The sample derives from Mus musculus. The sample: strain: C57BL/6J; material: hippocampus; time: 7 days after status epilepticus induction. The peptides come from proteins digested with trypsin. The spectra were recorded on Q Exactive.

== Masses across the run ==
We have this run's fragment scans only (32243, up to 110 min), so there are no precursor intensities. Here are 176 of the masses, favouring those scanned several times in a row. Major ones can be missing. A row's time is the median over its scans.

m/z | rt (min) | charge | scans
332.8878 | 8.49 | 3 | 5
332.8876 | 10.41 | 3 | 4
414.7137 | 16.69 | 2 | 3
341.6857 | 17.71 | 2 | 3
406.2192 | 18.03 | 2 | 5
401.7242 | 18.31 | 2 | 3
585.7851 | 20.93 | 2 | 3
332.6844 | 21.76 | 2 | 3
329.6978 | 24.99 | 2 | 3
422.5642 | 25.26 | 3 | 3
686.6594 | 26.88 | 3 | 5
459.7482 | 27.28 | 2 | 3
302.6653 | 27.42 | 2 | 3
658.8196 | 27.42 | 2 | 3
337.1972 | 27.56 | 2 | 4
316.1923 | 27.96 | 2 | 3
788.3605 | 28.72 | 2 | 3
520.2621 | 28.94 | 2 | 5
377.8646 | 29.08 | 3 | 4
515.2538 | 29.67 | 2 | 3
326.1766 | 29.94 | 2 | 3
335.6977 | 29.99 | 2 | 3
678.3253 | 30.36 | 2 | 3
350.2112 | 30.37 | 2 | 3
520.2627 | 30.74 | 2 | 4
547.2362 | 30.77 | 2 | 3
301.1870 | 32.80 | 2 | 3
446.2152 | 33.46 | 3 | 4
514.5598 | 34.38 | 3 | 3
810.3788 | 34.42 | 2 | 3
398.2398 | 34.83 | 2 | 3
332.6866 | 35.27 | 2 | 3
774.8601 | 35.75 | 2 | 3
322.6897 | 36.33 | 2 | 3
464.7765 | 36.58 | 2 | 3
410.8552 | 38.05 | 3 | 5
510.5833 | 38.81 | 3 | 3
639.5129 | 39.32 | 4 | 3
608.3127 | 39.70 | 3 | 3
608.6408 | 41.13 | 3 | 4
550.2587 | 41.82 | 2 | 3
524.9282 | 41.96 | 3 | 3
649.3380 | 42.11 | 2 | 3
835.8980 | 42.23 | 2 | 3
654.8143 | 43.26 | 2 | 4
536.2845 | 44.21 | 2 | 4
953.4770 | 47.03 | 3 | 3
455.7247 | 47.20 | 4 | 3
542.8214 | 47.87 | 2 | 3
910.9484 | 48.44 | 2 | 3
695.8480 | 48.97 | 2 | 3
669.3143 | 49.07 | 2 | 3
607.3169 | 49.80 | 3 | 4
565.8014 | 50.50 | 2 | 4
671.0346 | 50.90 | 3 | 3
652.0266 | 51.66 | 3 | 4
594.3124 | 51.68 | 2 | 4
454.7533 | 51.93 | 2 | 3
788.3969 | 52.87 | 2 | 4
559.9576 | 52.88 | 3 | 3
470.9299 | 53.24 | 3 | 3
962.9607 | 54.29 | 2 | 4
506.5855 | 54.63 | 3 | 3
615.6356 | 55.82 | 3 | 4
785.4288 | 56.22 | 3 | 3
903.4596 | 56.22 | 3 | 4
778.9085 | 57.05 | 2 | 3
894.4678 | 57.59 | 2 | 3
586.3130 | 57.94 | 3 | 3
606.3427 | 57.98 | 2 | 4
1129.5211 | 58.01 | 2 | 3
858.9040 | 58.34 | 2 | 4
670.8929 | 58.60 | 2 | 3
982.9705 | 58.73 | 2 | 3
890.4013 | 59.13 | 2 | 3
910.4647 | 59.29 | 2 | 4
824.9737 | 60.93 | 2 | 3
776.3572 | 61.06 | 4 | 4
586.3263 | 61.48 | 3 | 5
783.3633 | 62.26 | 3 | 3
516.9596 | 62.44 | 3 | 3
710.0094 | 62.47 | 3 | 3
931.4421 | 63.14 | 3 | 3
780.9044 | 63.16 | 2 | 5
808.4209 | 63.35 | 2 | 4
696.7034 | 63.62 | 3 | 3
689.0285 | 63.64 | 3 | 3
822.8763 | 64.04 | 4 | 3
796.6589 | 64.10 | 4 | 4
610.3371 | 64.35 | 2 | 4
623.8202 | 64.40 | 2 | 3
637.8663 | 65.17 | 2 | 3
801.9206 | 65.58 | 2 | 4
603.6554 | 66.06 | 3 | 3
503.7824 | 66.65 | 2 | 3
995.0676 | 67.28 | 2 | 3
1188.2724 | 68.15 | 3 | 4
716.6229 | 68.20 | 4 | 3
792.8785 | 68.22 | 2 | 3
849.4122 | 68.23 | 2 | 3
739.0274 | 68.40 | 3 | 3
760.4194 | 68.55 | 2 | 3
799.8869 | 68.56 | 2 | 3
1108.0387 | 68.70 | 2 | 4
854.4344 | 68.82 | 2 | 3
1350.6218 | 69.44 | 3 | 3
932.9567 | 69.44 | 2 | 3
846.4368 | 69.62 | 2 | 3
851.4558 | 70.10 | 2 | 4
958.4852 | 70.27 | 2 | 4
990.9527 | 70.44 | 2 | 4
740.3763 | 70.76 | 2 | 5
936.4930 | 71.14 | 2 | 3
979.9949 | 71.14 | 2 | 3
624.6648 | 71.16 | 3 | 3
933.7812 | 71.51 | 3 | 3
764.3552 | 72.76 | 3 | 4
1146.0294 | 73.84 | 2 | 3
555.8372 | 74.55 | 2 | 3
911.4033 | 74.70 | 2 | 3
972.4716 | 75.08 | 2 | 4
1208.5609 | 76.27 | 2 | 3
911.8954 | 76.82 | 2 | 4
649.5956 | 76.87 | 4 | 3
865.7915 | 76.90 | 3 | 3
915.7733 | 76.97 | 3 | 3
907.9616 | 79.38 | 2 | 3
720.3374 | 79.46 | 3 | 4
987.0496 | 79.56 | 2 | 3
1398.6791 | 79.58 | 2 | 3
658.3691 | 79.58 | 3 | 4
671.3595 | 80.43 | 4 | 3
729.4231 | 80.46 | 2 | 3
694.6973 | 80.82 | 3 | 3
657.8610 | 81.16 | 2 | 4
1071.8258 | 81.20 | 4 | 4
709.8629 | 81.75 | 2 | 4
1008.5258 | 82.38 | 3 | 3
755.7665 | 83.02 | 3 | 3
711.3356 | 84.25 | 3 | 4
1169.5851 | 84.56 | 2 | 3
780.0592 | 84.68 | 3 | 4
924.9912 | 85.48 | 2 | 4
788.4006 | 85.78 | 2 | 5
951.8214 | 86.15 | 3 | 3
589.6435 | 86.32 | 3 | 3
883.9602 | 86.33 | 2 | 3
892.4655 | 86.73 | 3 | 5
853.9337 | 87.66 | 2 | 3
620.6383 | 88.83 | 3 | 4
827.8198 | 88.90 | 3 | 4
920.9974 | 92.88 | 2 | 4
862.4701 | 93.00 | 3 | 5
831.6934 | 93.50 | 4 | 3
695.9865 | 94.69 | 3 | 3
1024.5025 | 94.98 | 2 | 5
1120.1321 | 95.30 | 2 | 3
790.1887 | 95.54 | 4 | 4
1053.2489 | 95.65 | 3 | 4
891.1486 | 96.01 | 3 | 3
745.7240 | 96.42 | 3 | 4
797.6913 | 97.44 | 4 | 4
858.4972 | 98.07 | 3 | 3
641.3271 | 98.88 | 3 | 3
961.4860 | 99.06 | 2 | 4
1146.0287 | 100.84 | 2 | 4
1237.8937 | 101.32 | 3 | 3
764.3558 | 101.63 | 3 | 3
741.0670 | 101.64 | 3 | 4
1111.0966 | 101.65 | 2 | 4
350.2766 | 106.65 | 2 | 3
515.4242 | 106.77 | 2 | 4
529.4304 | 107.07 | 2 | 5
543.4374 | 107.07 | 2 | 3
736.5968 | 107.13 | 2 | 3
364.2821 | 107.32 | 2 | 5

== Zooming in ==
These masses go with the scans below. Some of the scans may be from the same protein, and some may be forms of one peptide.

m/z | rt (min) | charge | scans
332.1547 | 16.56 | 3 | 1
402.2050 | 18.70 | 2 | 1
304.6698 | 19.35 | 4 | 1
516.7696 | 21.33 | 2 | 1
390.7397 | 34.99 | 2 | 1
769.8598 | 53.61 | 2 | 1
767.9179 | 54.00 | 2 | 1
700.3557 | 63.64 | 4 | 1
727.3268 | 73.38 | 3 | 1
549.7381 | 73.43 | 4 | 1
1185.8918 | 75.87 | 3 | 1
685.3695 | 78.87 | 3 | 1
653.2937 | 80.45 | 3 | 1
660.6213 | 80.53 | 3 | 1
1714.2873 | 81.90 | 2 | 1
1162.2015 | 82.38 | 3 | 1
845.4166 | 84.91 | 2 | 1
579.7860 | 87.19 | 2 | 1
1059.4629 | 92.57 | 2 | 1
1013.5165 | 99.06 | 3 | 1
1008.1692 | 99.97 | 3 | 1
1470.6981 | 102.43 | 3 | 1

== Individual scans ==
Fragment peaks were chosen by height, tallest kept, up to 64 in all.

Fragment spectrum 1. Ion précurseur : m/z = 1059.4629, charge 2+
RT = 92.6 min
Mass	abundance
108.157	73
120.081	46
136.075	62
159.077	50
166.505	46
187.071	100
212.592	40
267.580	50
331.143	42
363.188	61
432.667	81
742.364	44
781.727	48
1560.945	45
Possible peptides:
  GEEYDDLLDEFMQAVTDK 60%
Source protein: NADP-dependent malic enzyme, mitochondrial (Me3, Q8BMF3), if the peptide is right
Marked peaks:
  120.081 immonium F
  136.075 immonium Y
  159.077 a2
  187.071 b2
  331.143 int(MQA)
  363.188 y3

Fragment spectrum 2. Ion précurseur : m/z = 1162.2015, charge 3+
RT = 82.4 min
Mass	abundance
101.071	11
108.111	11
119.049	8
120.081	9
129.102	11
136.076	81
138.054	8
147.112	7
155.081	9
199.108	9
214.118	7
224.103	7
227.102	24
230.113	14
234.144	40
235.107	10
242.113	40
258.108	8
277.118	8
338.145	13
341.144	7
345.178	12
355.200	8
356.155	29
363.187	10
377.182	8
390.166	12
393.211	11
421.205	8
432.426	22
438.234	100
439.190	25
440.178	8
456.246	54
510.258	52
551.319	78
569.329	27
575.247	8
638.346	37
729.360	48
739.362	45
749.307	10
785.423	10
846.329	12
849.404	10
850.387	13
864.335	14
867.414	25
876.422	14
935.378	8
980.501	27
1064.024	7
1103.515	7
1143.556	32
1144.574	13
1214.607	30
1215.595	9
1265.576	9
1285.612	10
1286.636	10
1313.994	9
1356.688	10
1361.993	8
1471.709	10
Possible peptides:
  [+57.0215]-SPLTIC[+57.0215]FPEYPGSNTYEDAAAYIQTQFESK 75%
Source protein: Guanine nucleotide-binding protein G(o) subunit alpha (Gnao1, P18872), if the peptide is right
Marked peaks:
  101.071 immonium Q
  120.081 immonium F
  129.102 y1-H2O
  136.076 immonium Y
  147.112 y1
  155.081 int(PG)
  199.108 int(PE-CO)
  214.118 a2
  224.103 b2-H2O
  227.102 int(PE)
  230.113 int(QT)
  234.144 y2
  235.107 int(AY)
  242.113 b2
  258.108 int(DAA)
  277.118 int(FE)
  345.178 y3-H2O
  355.200 b3
  356.155 int(PGSN)
  363.187 y3
  377.182 int(TQF)
  390.166 int(PEY)
  438.234 b4-H2O
  456.246 b4
  510.258 y4
  551.319 b5-H2O
  569.329 b5
  729.360 b6
  739.362 y6
  849.404 y7-H2O
  850.387 y7-NH3
  867.414 y7
  876.422 b7
  980.501 y8
  1143.556 y9
  1214.607 y10
  1265.576 b10
  1356.688 y12
  1471.709 y13

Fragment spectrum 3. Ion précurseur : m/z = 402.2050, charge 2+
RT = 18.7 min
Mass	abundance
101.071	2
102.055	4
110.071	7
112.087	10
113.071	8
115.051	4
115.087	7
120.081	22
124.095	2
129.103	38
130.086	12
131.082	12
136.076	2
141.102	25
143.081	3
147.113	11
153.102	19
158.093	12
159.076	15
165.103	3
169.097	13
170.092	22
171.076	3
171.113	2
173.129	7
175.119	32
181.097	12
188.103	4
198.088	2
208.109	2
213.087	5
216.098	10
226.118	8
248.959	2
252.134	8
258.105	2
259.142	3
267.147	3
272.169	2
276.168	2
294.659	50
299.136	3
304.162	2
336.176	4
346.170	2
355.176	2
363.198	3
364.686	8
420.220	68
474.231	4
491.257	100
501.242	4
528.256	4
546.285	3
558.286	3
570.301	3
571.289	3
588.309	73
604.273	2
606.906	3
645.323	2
Possible peptides:
  GGTPAGSTR 99%
Source protein: Dihydropyrimidinase-related protein 3 (Dpysl3, Q62188)
Marked peaks:
  112.087 immonium R-NH3
  115.051 b2
  131.082 int(GT-CO)
  141.102 int(PA-CO)
  158.093 y1-NH3
  159.076 int(GT)
  169.097 int(PA)
  175.119 y1
  188.103 a3
  198.088 b3-H2O
  216.098 b3
  226.118 int(PAG)
  259.142 y2-NH3
  276.168 y2
  294.659 y6^2+
  336.176 y7-H2O^2+
  346.170 y3-NH3
  363.198 y3
  364.686 y8-H2O^2+
  420.220 y4
  474.231 y5-NH3
  491.257 y5
  570.301 y6-H2O
  571.289 y6-NH3
  588.309 y6

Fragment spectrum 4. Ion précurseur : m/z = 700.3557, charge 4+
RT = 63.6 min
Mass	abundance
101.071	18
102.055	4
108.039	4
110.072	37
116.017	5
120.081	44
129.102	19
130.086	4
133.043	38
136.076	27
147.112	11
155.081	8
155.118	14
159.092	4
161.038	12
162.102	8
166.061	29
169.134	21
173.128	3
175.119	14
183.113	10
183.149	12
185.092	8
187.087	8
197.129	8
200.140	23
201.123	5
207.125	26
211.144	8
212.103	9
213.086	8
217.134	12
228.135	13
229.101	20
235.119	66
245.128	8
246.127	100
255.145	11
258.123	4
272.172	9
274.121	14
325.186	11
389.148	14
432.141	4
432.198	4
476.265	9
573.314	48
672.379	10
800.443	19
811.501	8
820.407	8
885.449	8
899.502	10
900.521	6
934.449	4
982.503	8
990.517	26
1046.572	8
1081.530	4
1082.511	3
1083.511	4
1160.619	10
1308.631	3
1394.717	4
Possible peptides:
  C[+57.0215]LDPVPHPINFGGPHNFVQVPGFPR 99%
Source protein: Contactin-associated protein 1 (Cntnap1, O54991)
Marked peaks:
  101.071 immonium Q
  110.072 immonium H
  120.081 immonium F
  133.043 a1
  155.081 int(GP)
  169.134 int(PV-CO)
  175.119 y1
  183.149 int(PI-CO)
  185.092 int(DP-CO)
  197.129 int(PV)
  200.140 int(IN-CO)
  207.125 int(PH-CO)
  211.144 int(PI)
  212.103 int(GGP)
  213.086 int(DP)
  217.134 int(FP-CO)
  228.135 int(IN)
  235.119 int(PH)
  245.128 int(FP)
  246.127 a2
  255.145 y2-NH3
  272.172 y2
  274.121 b2
  325.186 int(PIN)
  389.148 b3
  476.265 y4
  573.314 y5
  672.379 y6
  800.443 y7
  885.449 y16^2+
  899.502 y8
  990.517 y18^2+
  1046.572 y9
  1160.619 y10
  1394.717 y12

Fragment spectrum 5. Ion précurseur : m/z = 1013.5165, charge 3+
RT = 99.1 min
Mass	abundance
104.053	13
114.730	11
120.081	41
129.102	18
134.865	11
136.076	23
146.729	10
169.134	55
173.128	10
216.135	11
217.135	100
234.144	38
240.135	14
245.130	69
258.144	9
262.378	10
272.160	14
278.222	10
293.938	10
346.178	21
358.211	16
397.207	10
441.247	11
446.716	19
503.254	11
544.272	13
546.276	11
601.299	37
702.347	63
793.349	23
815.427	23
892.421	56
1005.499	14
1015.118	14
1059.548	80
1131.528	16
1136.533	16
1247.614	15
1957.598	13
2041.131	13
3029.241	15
Possible peptides:
  IMPFTSSC[+57.0215]LVIGSLALTGMPFLTGFYSK 90%
Source protein: NADH-ubiquinone oxidoreductase chain 5 (Mtnd5, P03921)
Marked peaks:
  104.053 immonium M
  120.081 immonium F
  129.102 y1-H2O
  136.076 immonium Y
  216.135 y2-H2O
  217.135 a2
  234.144 y2
  240.135 int(IGS-H2O)
  245.130 b2
  258.144 int(IGS)
  272.160 int(SLA)
  346.178 int(PFT)
  358.211 int(PFL)
  397.207 y3
  544.272 y4
  601.299 y5
  702.347 y6
  815.427 y7
  1059.548 y9
  1136.533 b10
  1247.614 y11

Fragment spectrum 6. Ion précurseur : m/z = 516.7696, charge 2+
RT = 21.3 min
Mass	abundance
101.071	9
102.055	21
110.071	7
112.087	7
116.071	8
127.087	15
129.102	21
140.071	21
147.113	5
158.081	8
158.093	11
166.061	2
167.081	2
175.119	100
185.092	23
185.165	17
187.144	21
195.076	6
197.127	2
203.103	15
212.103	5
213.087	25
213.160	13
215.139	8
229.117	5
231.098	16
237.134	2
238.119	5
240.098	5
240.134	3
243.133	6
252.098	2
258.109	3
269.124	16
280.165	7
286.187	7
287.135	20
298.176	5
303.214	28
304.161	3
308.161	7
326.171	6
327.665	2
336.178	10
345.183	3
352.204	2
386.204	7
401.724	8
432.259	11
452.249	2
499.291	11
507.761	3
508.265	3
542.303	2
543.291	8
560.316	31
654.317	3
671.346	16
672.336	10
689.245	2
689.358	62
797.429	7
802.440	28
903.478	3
Possible peptides:
  ETIEQEKR 99%
Source protein: Thymosin beta-10 (Tmsb10, Q6ZWY8)
Marked peaks:
  101.071 immonium Q
  102.055 a1
  112.087 immonium R-NH3
  158.093 y1-NH3
  175.119 y1
  187.144 int(TI-CO)
  197.127 int(TI-H2O)
  203.103 a2
  213.087 b2-H2O
  215.139 int(TI)
  231.098 b2
  240.098 int(EQ-H2O)
  243.133 int(IE)
  258.109 int(EQ)
  286.187 y2-NH3
  303.214 y2
  326.171 b3-H2O
  336.178 y5-H2O^2+
  345.183 y5^2+
  386.204 int(QEK)
  401.724 y6^2+
  432.259 y3
  452.249 y7^2+
  507.761 prec-H2O^2+
  508.265 prec-H2O^2+ 13C
  542.303 y4-H2O
  543.291 y4-NH3
  560.316 y4
  671.346 y5-H2O
  672.336 y5-NH3
  689.358 y5
  802.440 y6

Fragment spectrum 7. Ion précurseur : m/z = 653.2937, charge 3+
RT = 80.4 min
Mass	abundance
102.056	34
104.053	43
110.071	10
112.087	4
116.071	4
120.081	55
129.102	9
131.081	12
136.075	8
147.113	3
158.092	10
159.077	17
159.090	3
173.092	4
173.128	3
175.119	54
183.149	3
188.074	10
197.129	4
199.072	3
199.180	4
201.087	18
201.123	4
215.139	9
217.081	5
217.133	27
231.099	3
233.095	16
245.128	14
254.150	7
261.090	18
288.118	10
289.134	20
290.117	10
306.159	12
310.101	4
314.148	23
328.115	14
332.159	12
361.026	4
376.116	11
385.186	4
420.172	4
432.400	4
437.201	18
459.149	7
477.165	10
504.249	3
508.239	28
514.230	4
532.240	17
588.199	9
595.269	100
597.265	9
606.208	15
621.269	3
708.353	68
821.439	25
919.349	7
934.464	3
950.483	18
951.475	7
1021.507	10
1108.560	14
Possible peptides:
  MEDTEPFSAELLSAMMR 99%
Source protein: Guanine nucleotide-binding protein G(o) subunit alpha (Gnao1, P18872)
Marked peaks:
  102.056 immonium E
  104.053 immonium M
  112.087 immonium R-NH3
  120.081 immonium F
  131.081 int(SA-CO)
  158.092 y1-NH3
  159.077 int(SA)
  173.092 int(AE-CO)
  173.128 int(LS-CO)
  175.119 y1
  199.072 int(DT-H2O)
  201.087 int(AE)
  201.123 int(LS)
  217.081 int(DT)
  217.133 int(PF-CO)
  231.099 int(TE)
  233.095 a2
  245.128 int(PF)
  261.090 b2
  288.118 int(SAE)
  289.134 y2-NH3
  290.117 int(SAM)
  306.159 y2
  314.148 int(PFS-H2O)
  332.159 int(PFS)
  376.116 b3
  420.172 y3-NH3
  437.201 y3
  459.149 b4-H2O
  477.165 b4
  508.239 y4
  532.240 int(PFSAE)
  588.199 b5-H2O
  595.269 y5
  606.208 b5
  708.353 y6
  821.439 y7
  919.349 b8-H2O
  950.483 y8
  1021.507 y9

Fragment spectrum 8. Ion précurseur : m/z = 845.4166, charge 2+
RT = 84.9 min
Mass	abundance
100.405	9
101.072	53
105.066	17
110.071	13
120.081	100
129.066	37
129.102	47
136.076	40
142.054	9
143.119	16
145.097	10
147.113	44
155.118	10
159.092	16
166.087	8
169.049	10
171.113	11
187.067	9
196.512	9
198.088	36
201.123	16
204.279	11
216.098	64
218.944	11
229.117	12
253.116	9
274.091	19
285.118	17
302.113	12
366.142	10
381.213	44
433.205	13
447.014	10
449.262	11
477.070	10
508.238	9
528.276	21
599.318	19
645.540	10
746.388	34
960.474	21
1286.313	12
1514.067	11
Possible peptides:
  GASQSLWDVFAFSFK 98%
Source protein: Contactin-associated protein 1 (Cntnap1, O54991)
Marked peaks:
  101.072 a2
  120.081 immonium F
  129.066 b2
  129.102 y1-H2O
  147.113 y1
  159.092 immonium W
  198.088 b3-H2O
  201.123 int(SL)
  216.098 b3
  302.113 int(WD)
  381.213 y3
  433.205 int(DVFA)
  528.276 y4
  599.318 y5
  746.388 y6
  960.474 y8

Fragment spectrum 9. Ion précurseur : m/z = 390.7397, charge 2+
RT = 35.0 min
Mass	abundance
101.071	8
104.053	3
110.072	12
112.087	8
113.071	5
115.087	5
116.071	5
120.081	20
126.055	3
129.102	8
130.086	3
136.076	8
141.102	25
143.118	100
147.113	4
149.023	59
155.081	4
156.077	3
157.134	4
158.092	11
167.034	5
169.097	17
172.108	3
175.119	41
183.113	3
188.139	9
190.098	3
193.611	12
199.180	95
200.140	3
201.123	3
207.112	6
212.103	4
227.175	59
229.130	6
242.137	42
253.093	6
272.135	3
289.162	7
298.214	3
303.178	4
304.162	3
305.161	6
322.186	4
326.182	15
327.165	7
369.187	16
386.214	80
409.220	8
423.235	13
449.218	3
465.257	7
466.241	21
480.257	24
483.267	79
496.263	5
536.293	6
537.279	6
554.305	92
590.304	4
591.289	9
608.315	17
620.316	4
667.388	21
Possible peptides:
  ILAPPGGR 99%
Source protein: Dihydropyrimidinase-related protein 5 (Dpysl5, Q9EQF6)
Marked peaks:
  112.087 immonium R-NH3
  141.102 int(AP-CO)
  155.081 int(PG)
  158.092 y1-NH3
  169.097 int(AP)
  175.119 y1
  193.611 y4^2+
  199.180 a2
  212.103 int(PGG)
  227.175 b2
  242.137 y5^2+
  272.135 y3-NH3
  289.162 y3
  298.214 b3
  369.187 y4-NH3
  386.214 y4
  466.241 y5-NH3
  483.267 y5
  537.279 y6-NH3
  554.305 y6
  667.388 y7

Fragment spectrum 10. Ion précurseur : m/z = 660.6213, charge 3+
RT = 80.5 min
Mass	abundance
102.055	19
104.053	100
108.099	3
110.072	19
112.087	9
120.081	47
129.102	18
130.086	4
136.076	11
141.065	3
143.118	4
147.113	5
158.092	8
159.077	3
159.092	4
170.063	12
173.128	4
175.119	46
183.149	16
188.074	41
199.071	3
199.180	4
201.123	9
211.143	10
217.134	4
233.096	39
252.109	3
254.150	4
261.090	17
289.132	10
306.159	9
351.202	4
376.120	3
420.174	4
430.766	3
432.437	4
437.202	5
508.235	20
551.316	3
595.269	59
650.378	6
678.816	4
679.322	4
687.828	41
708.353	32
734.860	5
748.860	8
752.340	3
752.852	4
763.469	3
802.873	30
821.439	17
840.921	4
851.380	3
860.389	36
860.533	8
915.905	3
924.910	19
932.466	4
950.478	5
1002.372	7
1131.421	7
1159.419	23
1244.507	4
Against scan 7, this peptide measures about 21.98 Da heavier. Recurring here: scan 7's y1, y2, y3, y4, y5, y6, y7 and y8.
Possible peptides:
  MEDTEPFSAELLSAMMR with a sodium ion in place of a proton (+21.982 Da) (unlocalised) 90%
Source protein: Guanine nucleotide-binding protein G(o) subunit alpha (Gnao1, P18872)
Marked peaks:
  102.055 immonium E
  104.053 immonium M
  112.087 immonium R-NH3
  120.081 immonium F
  141.065 int(SA-H2O)
  158.092 y1-NH3
  159.077 int(SA)
  173.128 int(LS-CO)
  175.119 y1
  201.123 int(LS)
  233.096 a2
  261.090 b2
  289.132 y2-NH3
  306.159 y2
  376.120 b3
  420.174 y3-NH3
  437.202 y3
  508.235 y4
  595.269 y5
  708.353 y6
  752.340 y13^2+
  802.873 y14^2+
  821.439 y7
  851.380 y15-H2O^2+
  860.389 y15^2+
  915.905 y16-H2O^2+
  924.910 y16^2+
  932.466 y8-H2O
  950.478 y8
  1131.421 a10
  1159.419 b10

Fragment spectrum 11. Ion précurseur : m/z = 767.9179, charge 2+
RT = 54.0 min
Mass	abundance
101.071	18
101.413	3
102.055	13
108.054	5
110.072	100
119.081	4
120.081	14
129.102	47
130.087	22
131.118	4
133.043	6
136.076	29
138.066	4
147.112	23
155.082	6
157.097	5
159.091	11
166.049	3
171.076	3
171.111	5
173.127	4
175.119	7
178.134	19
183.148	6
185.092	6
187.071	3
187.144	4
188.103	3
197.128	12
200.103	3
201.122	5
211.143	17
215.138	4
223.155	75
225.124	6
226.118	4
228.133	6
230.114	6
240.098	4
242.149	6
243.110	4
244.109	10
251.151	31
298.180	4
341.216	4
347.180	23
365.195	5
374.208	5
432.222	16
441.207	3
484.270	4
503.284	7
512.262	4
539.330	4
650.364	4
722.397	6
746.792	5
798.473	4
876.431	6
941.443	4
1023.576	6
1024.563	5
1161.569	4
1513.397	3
Possible peptides:
  HINFPLYTTTSIK 99%
Source protein: NADH-ubiquinone oxidoreductase chain 5 (Mtnd5, P03921)
Marked peaks:
  110.072 immonium H
  120.081 immonium F
  129.102 y1-H2O
  130.087 y1-NH3
  136.076 immonium Y
  147.112 y1
  173.127 int(SI-CO)
  183.148 int(PL-CO)
  201.122 int(SI)
  211.143 int(PL)
  223.155 a2
  228.133 int(IN)
  251.151 b2
  347.180 b3-H2O
  365.195 b3
  374.208 int(PLY)
  484.270 a4
  503.284 y9-H2O^2+
  512.262 b4
  650.364 y6
  722.397 b6
  1023.576 y9

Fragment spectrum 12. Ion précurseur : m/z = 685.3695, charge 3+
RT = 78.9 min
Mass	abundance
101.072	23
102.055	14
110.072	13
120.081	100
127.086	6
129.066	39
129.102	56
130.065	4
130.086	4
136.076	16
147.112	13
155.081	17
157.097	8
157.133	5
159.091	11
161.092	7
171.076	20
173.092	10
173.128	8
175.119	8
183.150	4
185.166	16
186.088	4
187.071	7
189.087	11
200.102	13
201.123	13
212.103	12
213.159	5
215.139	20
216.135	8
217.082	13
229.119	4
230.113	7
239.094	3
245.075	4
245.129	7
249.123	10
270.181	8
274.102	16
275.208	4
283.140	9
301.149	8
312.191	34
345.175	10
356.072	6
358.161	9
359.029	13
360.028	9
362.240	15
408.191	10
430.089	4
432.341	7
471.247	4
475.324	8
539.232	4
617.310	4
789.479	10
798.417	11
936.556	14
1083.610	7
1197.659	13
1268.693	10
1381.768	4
Possible peptides:
  AGATSEGVLANFFNSLLSKK 99%
Source protein: Cytoplasmic dynein 1 light intermediate chain 1 (Dync1li1, Q8R1Q8)
Marked peaks:
  101.072 a2
  102.055 immonium E
  120.081 immonium F
  129.066 b2
  129.102 y1-H2O
  130.086 y1-NH3
  147.112 y1
  200.102 b3
  212.103 int(GAT-H2O)
  230.113 int(GAT)
  270.181 int(GVL)
  274.102 int(SEG)
  275.208 y2
  283.140 b4-H2O
  301.149 b4
  362.240 y3
  475.324 y4
  789.479 y7
  936.556 y8
  1083.610 y9
  1197.659 y10
  1268.693 y11
  1381.768 y12

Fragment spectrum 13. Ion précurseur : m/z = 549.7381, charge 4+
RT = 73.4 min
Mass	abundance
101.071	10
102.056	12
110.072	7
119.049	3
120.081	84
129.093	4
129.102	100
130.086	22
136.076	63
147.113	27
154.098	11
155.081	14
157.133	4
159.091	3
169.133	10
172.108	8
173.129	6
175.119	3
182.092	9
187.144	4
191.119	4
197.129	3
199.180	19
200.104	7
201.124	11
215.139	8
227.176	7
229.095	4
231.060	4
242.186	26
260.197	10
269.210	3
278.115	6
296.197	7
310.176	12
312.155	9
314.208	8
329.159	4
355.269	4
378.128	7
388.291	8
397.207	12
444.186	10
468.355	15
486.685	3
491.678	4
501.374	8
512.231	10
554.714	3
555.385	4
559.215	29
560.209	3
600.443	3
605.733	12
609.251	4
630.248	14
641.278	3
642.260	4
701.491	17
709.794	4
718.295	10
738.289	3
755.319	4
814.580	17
Possible peptides:
  QAFDDAIAELDTLNEDSYK + a calcium ion in place of two protons (+37.947 Da) (site open) 40%
Source protein: 14-3-3 protein eta (Ywhah, P68510), if the peptide is right
Marked peaks:
  101.071 a1
  102.056 immonium E
  120.081 immonium F
  129.102 y1-H2O
  130.086 y1-NH3
  136.076 immonium Y
  147.113 y1
  172.108 a2
  182.092 b2-H2O
  187.144 int(TL-CO)
  197.129 int(TL-H2O)
  200.104 b2
  215.139 int(TL)
  231.060 int(DD)
  310.176 y2
  329.159 b3-H2O
  378.128 int(FDD)
  397.207 y3
  444.186 b4-H2O
  512.231 y4
  559.215 b5-H2O
  609.251 y10-H2O^2+
  630.248 b6-H2O
  641.278 y5
  718.295 y12^2+
  738.289 y6-NH3
  755.319 y6

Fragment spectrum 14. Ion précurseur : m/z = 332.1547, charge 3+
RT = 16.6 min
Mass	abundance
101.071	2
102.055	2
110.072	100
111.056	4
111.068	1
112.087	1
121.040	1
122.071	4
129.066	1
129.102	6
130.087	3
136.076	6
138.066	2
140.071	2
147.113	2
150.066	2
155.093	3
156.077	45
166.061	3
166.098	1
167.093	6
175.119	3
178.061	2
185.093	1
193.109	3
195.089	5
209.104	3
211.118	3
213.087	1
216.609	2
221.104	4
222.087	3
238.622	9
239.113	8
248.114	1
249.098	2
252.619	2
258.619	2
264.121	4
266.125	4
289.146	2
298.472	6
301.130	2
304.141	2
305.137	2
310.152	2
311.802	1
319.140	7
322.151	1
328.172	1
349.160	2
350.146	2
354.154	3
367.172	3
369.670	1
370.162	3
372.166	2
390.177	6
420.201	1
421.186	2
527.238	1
Possible peptides: none found

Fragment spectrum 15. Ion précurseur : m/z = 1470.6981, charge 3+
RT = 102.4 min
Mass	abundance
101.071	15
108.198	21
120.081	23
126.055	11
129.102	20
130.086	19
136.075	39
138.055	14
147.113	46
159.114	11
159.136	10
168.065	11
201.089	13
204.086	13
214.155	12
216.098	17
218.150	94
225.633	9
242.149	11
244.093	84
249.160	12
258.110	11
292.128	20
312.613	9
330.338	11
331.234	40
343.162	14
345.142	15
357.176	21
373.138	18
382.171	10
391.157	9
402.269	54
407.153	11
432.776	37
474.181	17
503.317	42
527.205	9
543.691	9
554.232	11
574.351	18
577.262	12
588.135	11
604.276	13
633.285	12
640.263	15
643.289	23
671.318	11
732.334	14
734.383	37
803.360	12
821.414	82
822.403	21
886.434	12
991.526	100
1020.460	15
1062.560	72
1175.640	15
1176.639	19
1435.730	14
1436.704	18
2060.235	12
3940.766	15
Possible peptides:
  YLSQEEAQAVDQELFNEYQFSVDQLMELAGLSC[+57.0215]ATAIAK 90%
Source protein: NAD(P)H-hydrate epimerase (Naxe, Q8K4Z3)
Marked peaks:
  101.071 immonium Q
  120.081 immonium F
  129.102 y1-H2O
  130.086 y1-NH3
  136.075 immonium Y
  147.113 y1
  214.155 int(QL-CO)
  216.098 int(SQ)
  218.150 y2
  242.149 int(QL)
  244.093 int(DQ)
  249.160 a2
  292.128 int(YQ)
  331.234 y3
  343.162 int(VDQ)
  345.142 int(SQE)
  357.176 int(DQL)
  391.157 int(FNE)
  402.269 y4
  407.153 int(NEY)
  474.181 int(SQEE)
  503.317 y5
  574.351 y6
  734.383 y7
  803.360 b7-H2O
  821.414 y8
  991.526 y10
  1020.460 b9
  1062.560 y11
  1175.640 y12
  1176.639 y12 13C
  1435.730 y14

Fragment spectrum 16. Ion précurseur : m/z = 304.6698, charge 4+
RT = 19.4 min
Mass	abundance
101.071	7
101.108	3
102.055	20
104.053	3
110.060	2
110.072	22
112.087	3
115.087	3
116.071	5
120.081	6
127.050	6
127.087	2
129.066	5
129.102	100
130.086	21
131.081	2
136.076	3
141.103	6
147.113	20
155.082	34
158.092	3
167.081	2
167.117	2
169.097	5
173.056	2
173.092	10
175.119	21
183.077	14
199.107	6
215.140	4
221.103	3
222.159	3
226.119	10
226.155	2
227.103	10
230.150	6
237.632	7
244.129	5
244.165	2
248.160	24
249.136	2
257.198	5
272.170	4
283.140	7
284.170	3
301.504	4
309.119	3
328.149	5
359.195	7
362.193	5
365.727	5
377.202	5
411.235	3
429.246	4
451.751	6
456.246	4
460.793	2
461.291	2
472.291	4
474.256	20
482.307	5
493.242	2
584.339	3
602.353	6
Possible peptides:
  LEAGDKKPETK 99%
Source protein: NADH dehydrogenase [ubiquinone] iron-sulfur protein 3, mitochondrial (Ndufs3, Q9DCT2)
Marked peaks:
  101.108 immonium K
  102.055 immonium E
  116.071 y2-NH3^2+
  129.102 y1-H2O
  130.086 y1-NH3
  147.113 y1
  215.140 a2
  230.150 y2-H2O
  237.632 y4^2+
  248.160 y2
  301.504 y8^3+
  328.149 int(PET)
  359.195 y3-H2O
  365.727 y6^2+
  377.202 y3
  429.246 int(GDKK)
  451.751 y8^2+
  456.246 y4-H2O
  474.256 y4
  584.339 y5-H2O
  602.353 y5

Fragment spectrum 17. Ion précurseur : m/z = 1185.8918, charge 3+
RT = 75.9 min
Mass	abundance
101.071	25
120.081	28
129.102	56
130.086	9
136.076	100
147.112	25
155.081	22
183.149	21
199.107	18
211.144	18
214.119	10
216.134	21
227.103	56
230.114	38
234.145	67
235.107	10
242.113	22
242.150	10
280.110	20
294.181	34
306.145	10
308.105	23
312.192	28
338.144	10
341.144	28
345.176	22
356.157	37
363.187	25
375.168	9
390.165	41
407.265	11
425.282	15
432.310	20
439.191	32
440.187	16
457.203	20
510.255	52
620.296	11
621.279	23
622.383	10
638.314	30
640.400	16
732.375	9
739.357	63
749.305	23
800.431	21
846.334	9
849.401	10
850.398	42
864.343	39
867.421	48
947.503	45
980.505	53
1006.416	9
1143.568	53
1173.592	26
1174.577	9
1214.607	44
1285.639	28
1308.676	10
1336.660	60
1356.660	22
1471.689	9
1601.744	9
Possible peptides:
  KSPLTIC[+57.0215]FPEYPGSNTYEDAAAYIQTQFESK 99%
Source protein: Guanine nucleotide-binding protein G(o) subunit alpha (Gnao1, P18872)
Marked peaks:
  101.071 immonium Q
  120.081 immonium F
  129.102 y1-H2O
  130.086 y1-NH3
  136.076 immonium Y
  147.112 y1
  155.081 int(PG)
  183.149 int(PL-CO)
  199.107 b2-NH3
  211.144 int(PL)
  214.119 int(AAA)
  216.134 b2
  227.103 int(PE)
  230.114 int(QT)
  234.145 y2
  235.107 int(AY)
  242.113 int(PGS)
  242.150 int(IQ)
  280.110 int(C[+57.0215]F-CO)
  306.145 int(AAY)
  308.105 int(C[+57.0215]F)
  312.192 b6-NH3^2+
  345.176 y3-H2O
  356.157 int(PGSN)
  363.187 y3
  375.168 int(TIC[+57.0215])
  390.165 int(PEY)
  457.203 int(PGSNT)
  510.255 y4
  620.296 y5-H2O
  621.279 y5-NH3
  622.383 b6-H2O
  638.314 y5
  640.400 b6
  732.375 int(PLTIC[+57.0215]F)
  739.357 y6
  800.431 b7
  849.401 y7-H2O
  850.398 y7-NH3
  867.421 y7
  947.503 b8
  980.505 y8
  1143.568 y9
  1173.592 b10
  1214.607 y10
  1285.639 y11
  1336.660 b11
  1356.660 y12
  1471.689 y13

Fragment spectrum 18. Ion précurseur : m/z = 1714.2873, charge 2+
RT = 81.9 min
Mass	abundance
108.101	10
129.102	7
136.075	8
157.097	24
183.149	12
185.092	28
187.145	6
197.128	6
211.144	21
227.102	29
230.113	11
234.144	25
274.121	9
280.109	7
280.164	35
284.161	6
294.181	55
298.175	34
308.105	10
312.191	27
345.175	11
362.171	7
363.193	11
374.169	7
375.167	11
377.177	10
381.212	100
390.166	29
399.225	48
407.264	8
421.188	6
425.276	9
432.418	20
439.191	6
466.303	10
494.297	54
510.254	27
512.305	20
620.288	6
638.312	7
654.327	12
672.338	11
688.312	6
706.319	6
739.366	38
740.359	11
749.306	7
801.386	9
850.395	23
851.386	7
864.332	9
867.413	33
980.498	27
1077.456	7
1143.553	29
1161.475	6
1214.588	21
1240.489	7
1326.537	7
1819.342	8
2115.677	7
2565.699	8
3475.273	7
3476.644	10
Against scan 17, this peptide measures about 128.09 Da lighter. The peaks in common include that scan's y3, y4, y5, y6, y7, y8, y9 and y10. Shifted by that mass: that scan's b6 to 512.305 (b5 here), b7 to 672.338 (b6 here).
Possible peptides:
  SPLTIC[+57.0215]FPEYPGSNTYEDAAAYIQTQFESK 90%
Source protein: Guanine nucleotide-binding protein G(o) subunit alpha (Gnao1, P18872)
Marked peaks:
  129.102 y1-H2O
  136.075 immonium Y
  157.097 a2
  183.149 int(PL-CO)
  185.092 b2
  211.144 int(PL)
  227.102 int(PE)
  230.113 int(QT)
  234.144 y2
  274.121 int(IC[+57.0215])
  280.109 int(C[+57.0215]F-CO)
  280.164 b3-H2O
  294.181 int(PLT-H2O)
  298.175 b3
  308.105 int(C[+57.0215]F)
  312.191 int(PLT)
  345.175 y3-H2O
  363.193 y3
  374.169 int(FPE)
  375.167 int(TIC[+57.0215])
  381.212 b4-H2O
  390.166 int(PEY)
  399.225 b4
  421.188 int(IC[+57.0215]F)
  425.276 int(PLTI)
  494.297 b5-H2O
  510.254 y4
  512.305 b5
  638.312 y5
  654.327 b6-H2O
  672.338 b6
  739.366 y6
  801.386 b7-H2O
  850.395 y7-NH3
  867.413 y7
  980.498 y8
  1143.553 y9
  1214.588 y10

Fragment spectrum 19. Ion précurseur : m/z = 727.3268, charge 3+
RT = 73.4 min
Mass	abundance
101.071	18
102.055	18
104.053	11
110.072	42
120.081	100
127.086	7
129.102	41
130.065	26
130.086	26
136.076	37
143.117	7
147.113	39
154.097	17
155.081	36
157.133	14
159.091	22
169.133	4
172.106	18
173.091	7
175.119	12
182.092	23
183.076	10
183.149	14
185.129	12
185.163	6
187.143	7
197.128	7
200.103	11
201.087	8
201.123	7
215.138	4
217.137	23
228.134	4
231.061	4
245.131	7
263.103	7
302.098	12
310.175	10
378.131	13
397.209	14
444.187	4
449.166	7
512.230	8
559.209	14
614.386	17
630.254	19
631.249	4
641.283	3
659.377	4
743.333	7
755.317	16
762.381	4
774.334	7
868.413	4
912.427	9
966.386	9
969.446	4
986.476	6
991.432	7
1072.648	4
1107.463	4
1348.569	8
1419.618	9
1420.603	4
Possible peptides:
  QAFDDAIAELDTLNEDSYK + a sodium ion in place of a proton (+21.982 Da) (site open) 90%
Source protein: 14-3-3 protein eta (Ywhah, P68510)
Marked peaks:
  101.071 a1
  102.055 immonium E
  120.081 immonium F
  129.102 y1-H2O
  130.086 y1-NH3
  136.076 immonium Y
  147.113 y1
  157.133 int(AI-CO)
  172.106 a2
  173.091 int(AE-CO)
  182.092 b2-H2O
  183.076 b2-NH3
  185.129 int(AI)
  187.143 int(TL-CO)
  197.128 int(TL-H2O)
  200.103 b2
  201.087 int(AE)
  215.138 int(TL)
  228.134 int(LN)
  231.061 int(DD)
  263.103 int(FD)
  302.098 int(DDA)
  310.175 y2
  378.131 int(FDD)
  397.209 y3
  444.187 b4-H2O
  449.166 int(AFDD)
  512.230 y4
  559.209 b5-H2O
  630.254 b6-H2O
  641.283 y5
  743.333 b7-H2O
  755.317 y6
  868.413 y7
  969.446 y8
  1348.569 y11
  1419.618 y12

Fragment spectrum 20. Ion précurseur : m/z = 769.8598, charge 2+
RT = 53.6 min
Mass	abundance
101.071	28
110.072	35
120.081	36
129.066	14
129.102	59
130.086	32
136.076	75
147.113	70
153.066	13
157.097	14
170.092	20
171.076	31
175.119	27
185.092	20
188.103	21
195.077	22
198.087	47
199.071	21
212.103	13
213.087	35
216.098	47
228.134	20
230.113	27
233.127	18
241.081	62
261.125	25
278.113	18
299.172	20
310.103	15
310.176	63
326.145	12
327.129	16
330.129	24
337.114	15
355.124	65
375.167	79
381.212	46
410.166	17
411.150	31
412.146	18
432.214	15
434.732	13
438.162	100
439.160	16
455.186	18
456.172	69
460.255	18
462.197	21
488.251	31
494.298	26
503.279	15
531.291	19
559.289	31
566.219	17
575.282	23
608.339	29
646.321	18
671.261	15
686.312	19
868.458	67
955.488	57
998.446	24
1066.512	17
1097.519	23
Possible peptides:
  [-17.0265]-QENTQSPYNLAYK 99%
Source protein: Renin receptor (Atp6ap2, Q9CYN9)
Marked peaks:
  101.071 immonium Q
  129.102 y1-H2O
  130.086 y1-NH3
  136.076 immonium Y
  147.113 y1
  157.097 int(SP-CO)
  185.092 int(SP)
  188.103 int(NT-CO)
  198.087 int(NT-H2O)
  212.103 int(TQ-H2O)
  213.087 a2
  216.098 int(NT)
  228.134 int(NL)
  230.113 int(TQ)
  233.127 int(PY-CO)
  241.081 b2
  261.125 int(PY)
  278.113 int(YN)
  299.172 int(NLA)
  310.176 y2
  327.129 a3
  337.114 b3-H2O
  355.124 b3
  375.167 int(PYN)
  381.212 y3
  434.732 y7^2+
  438.162 b4-H2O
  456.172 b4
  462.197 int(SPYN)
  488.251 int(PYNL)
  494.298 y4
  559.289 int(PYNLA)
  566.219 b5-H2O
  608.339 y5
  671.261 b6
  868.458 y7
  955.488 y8
  1066.512 y9-NH3

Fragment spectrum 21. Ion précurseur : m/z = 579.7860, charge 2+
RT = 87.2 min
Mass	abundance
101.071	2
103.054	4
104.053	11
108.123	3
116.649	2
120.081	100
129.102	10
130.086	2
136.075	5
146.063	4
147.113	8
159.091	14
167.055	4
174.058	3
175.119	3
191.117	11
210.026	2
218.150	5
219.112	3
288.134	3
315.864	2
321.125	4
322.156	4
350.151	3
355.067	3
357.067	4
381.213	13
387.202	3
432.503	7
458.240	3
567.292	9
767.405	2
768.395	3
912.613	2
Possible peptides:
  [+42.0106]-MFASIWYAK 99%
Source protein: Isoform 6 of Disks large homolog 2 (Dlg2, Q91XM9-6)
Marked peaks:
  104.053 immonium M
  120.081 immonium F
  129.102 y1-H2O
  130.086 y1-NH3
  136.075 immonium Y
  146.063 a1
  147.113 y1
  159.091 immonium W
  174.058 b1
  191.117 int(FA-CO)
  218.150 y2
  219.112 int(FA)
  321.125 b2
  322.156 int(WY-CO)
  350.151 int(WY)
  381.213 y3
  387.202 int(SIW)
  458.240 int(ASIW)
  567.292 y4
  767.405 y6

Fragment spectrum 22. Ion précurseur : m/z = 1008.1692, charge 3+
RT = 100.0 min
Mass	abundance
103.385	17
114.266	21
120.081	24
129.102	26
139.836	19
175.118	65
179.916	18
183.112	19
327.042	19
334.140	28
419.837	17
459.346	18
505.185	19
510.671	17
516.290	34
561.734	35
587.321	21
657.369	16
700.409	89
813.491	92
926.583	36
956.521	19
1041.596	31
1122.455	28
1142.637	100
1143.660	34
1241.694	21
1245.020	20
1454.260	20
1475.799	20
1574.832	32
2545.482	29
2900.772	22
Possible peptides:
  MTC[+57.0215]ATDTNNIQVVFDAVTDIIIANNLR 90%
Source protein: Guanine nucleotide-binding protein G(o) subunit alpha (Gnao1, P18872)
Marked peaks:
  120.081 immonium F
  175.118 y1
  334.140 int(FDA)
  516.290 y4
  587.321 y5
  700.409 y6
  813.491 y7
  926.583 y8
  1041.596 y9
  1122.455 b10
  1142.637 y10
  1574.832 y14

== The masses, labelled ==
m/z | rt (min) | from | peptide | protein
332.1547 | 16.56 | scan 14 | no label | -
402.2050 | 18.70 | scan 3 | GGTPAGSTR | Dpysl3
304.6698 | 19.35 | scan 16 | LEAGDKKPETK | Ndufs3
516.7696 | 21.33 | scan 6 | ETIEQEKR | Tmsb10
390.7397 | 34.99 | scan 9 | ILAPPGGR | Dpysl5
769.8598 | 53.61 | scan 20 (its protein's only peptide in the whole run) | [-17.0265]-QENTQSPYNLAYK | Atp6ap2 (rests on one peptide)
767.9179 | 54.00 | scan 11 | HINFPLYTTTSIK | Mtnd5
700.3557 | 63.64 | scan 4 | C[+57.0215]LDPVPHPINFGGPHNFVQVPGFPR | Cntnap1
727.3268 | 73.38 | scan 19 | QAFDDAIAELDTLNEDSYK + a sodium ion in place of a proton (+21.982 Da) (site open) | Ywhah
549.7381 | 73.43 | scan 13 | QAFDDAIAELDTLNEDSYK and a calcium ion in place of two protons (+37.947 Da), position not fixed by the fragments (only a guess) | Ywhah, if the peptide is right
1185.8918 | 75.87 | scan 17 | KSPLTIC[+57.0215]FPEYPGSNTYEDAAAYIQTQFESK | Gnao1
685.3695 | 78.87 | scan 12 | AGATSEGVLANFFNSLLSKK | Dync1li1
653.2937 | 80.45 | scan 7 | MEDTEPFSAELLSAMMR | Gnao1
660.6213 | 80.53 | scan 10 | MEDTEPFSAELLSAMMR with a sodium ion in place of a proton (+21.982 Da) (unlocalised) | Gnao1
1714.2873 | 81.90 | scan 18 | SPLTIC[+57.0215]FPEYPGSNTYEDAAAYIQTQFESK | Gnao1
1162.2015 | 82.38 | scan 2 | [+57.0215]-SPLTIC[+57.0215]FPEYPGSNTYEDAAAYIQTQFESK (uncertain) | Gnao1, if the peptide is right
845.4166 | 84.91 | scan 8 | GASQSLWDVFAFSFK | Cntnap1
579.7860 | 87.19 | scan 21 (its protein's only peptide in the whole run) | [+42.0106]-MFASIWYAK | Dlg2 (rests on one peptide)
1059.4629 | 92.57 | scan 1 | GEEYDDLLDEFMQAVTDK (uncertain) | Me3, if the peptide is right
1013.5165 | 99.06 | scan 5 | IMPFTSSC[+57.0215]LVIGSLALTGMPFLTGFYSK | Mtnd5
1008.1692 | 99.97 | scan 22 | MTC[+57.0215]ATDTNNIQVVFDAVTDIIIANNLR | Gnao1
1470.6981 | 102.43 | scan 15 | YLSQEEAQAVDQELFNEYQFSVDQLMELAGLSC[+57.0215]ATAIAK | Naxe

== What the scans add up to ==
- Scans 4 and 8: 2 peptides of Contactin-associated protein 1 (Cntnap1, O54991). These scans cover residues 191-205 and 356-380 of its 1385 residues.
- Scans 5 and 11: 2 peptides of NADH-ubiquinone oxidoreductase chain 5 (Mtnd5, P03921). These scans cover residues 29-41 and 365-392 of its 607 residues.
- Scans 7, 10, 17, 18 and 22: 4 peptides of Guanine nucleotide-binding protein G(o) subunit alpha (Gnao1, P18872). These scans cover residues 114-130, 281-311 and 323-349 of its 354 residues. Scan 2 may belong here too.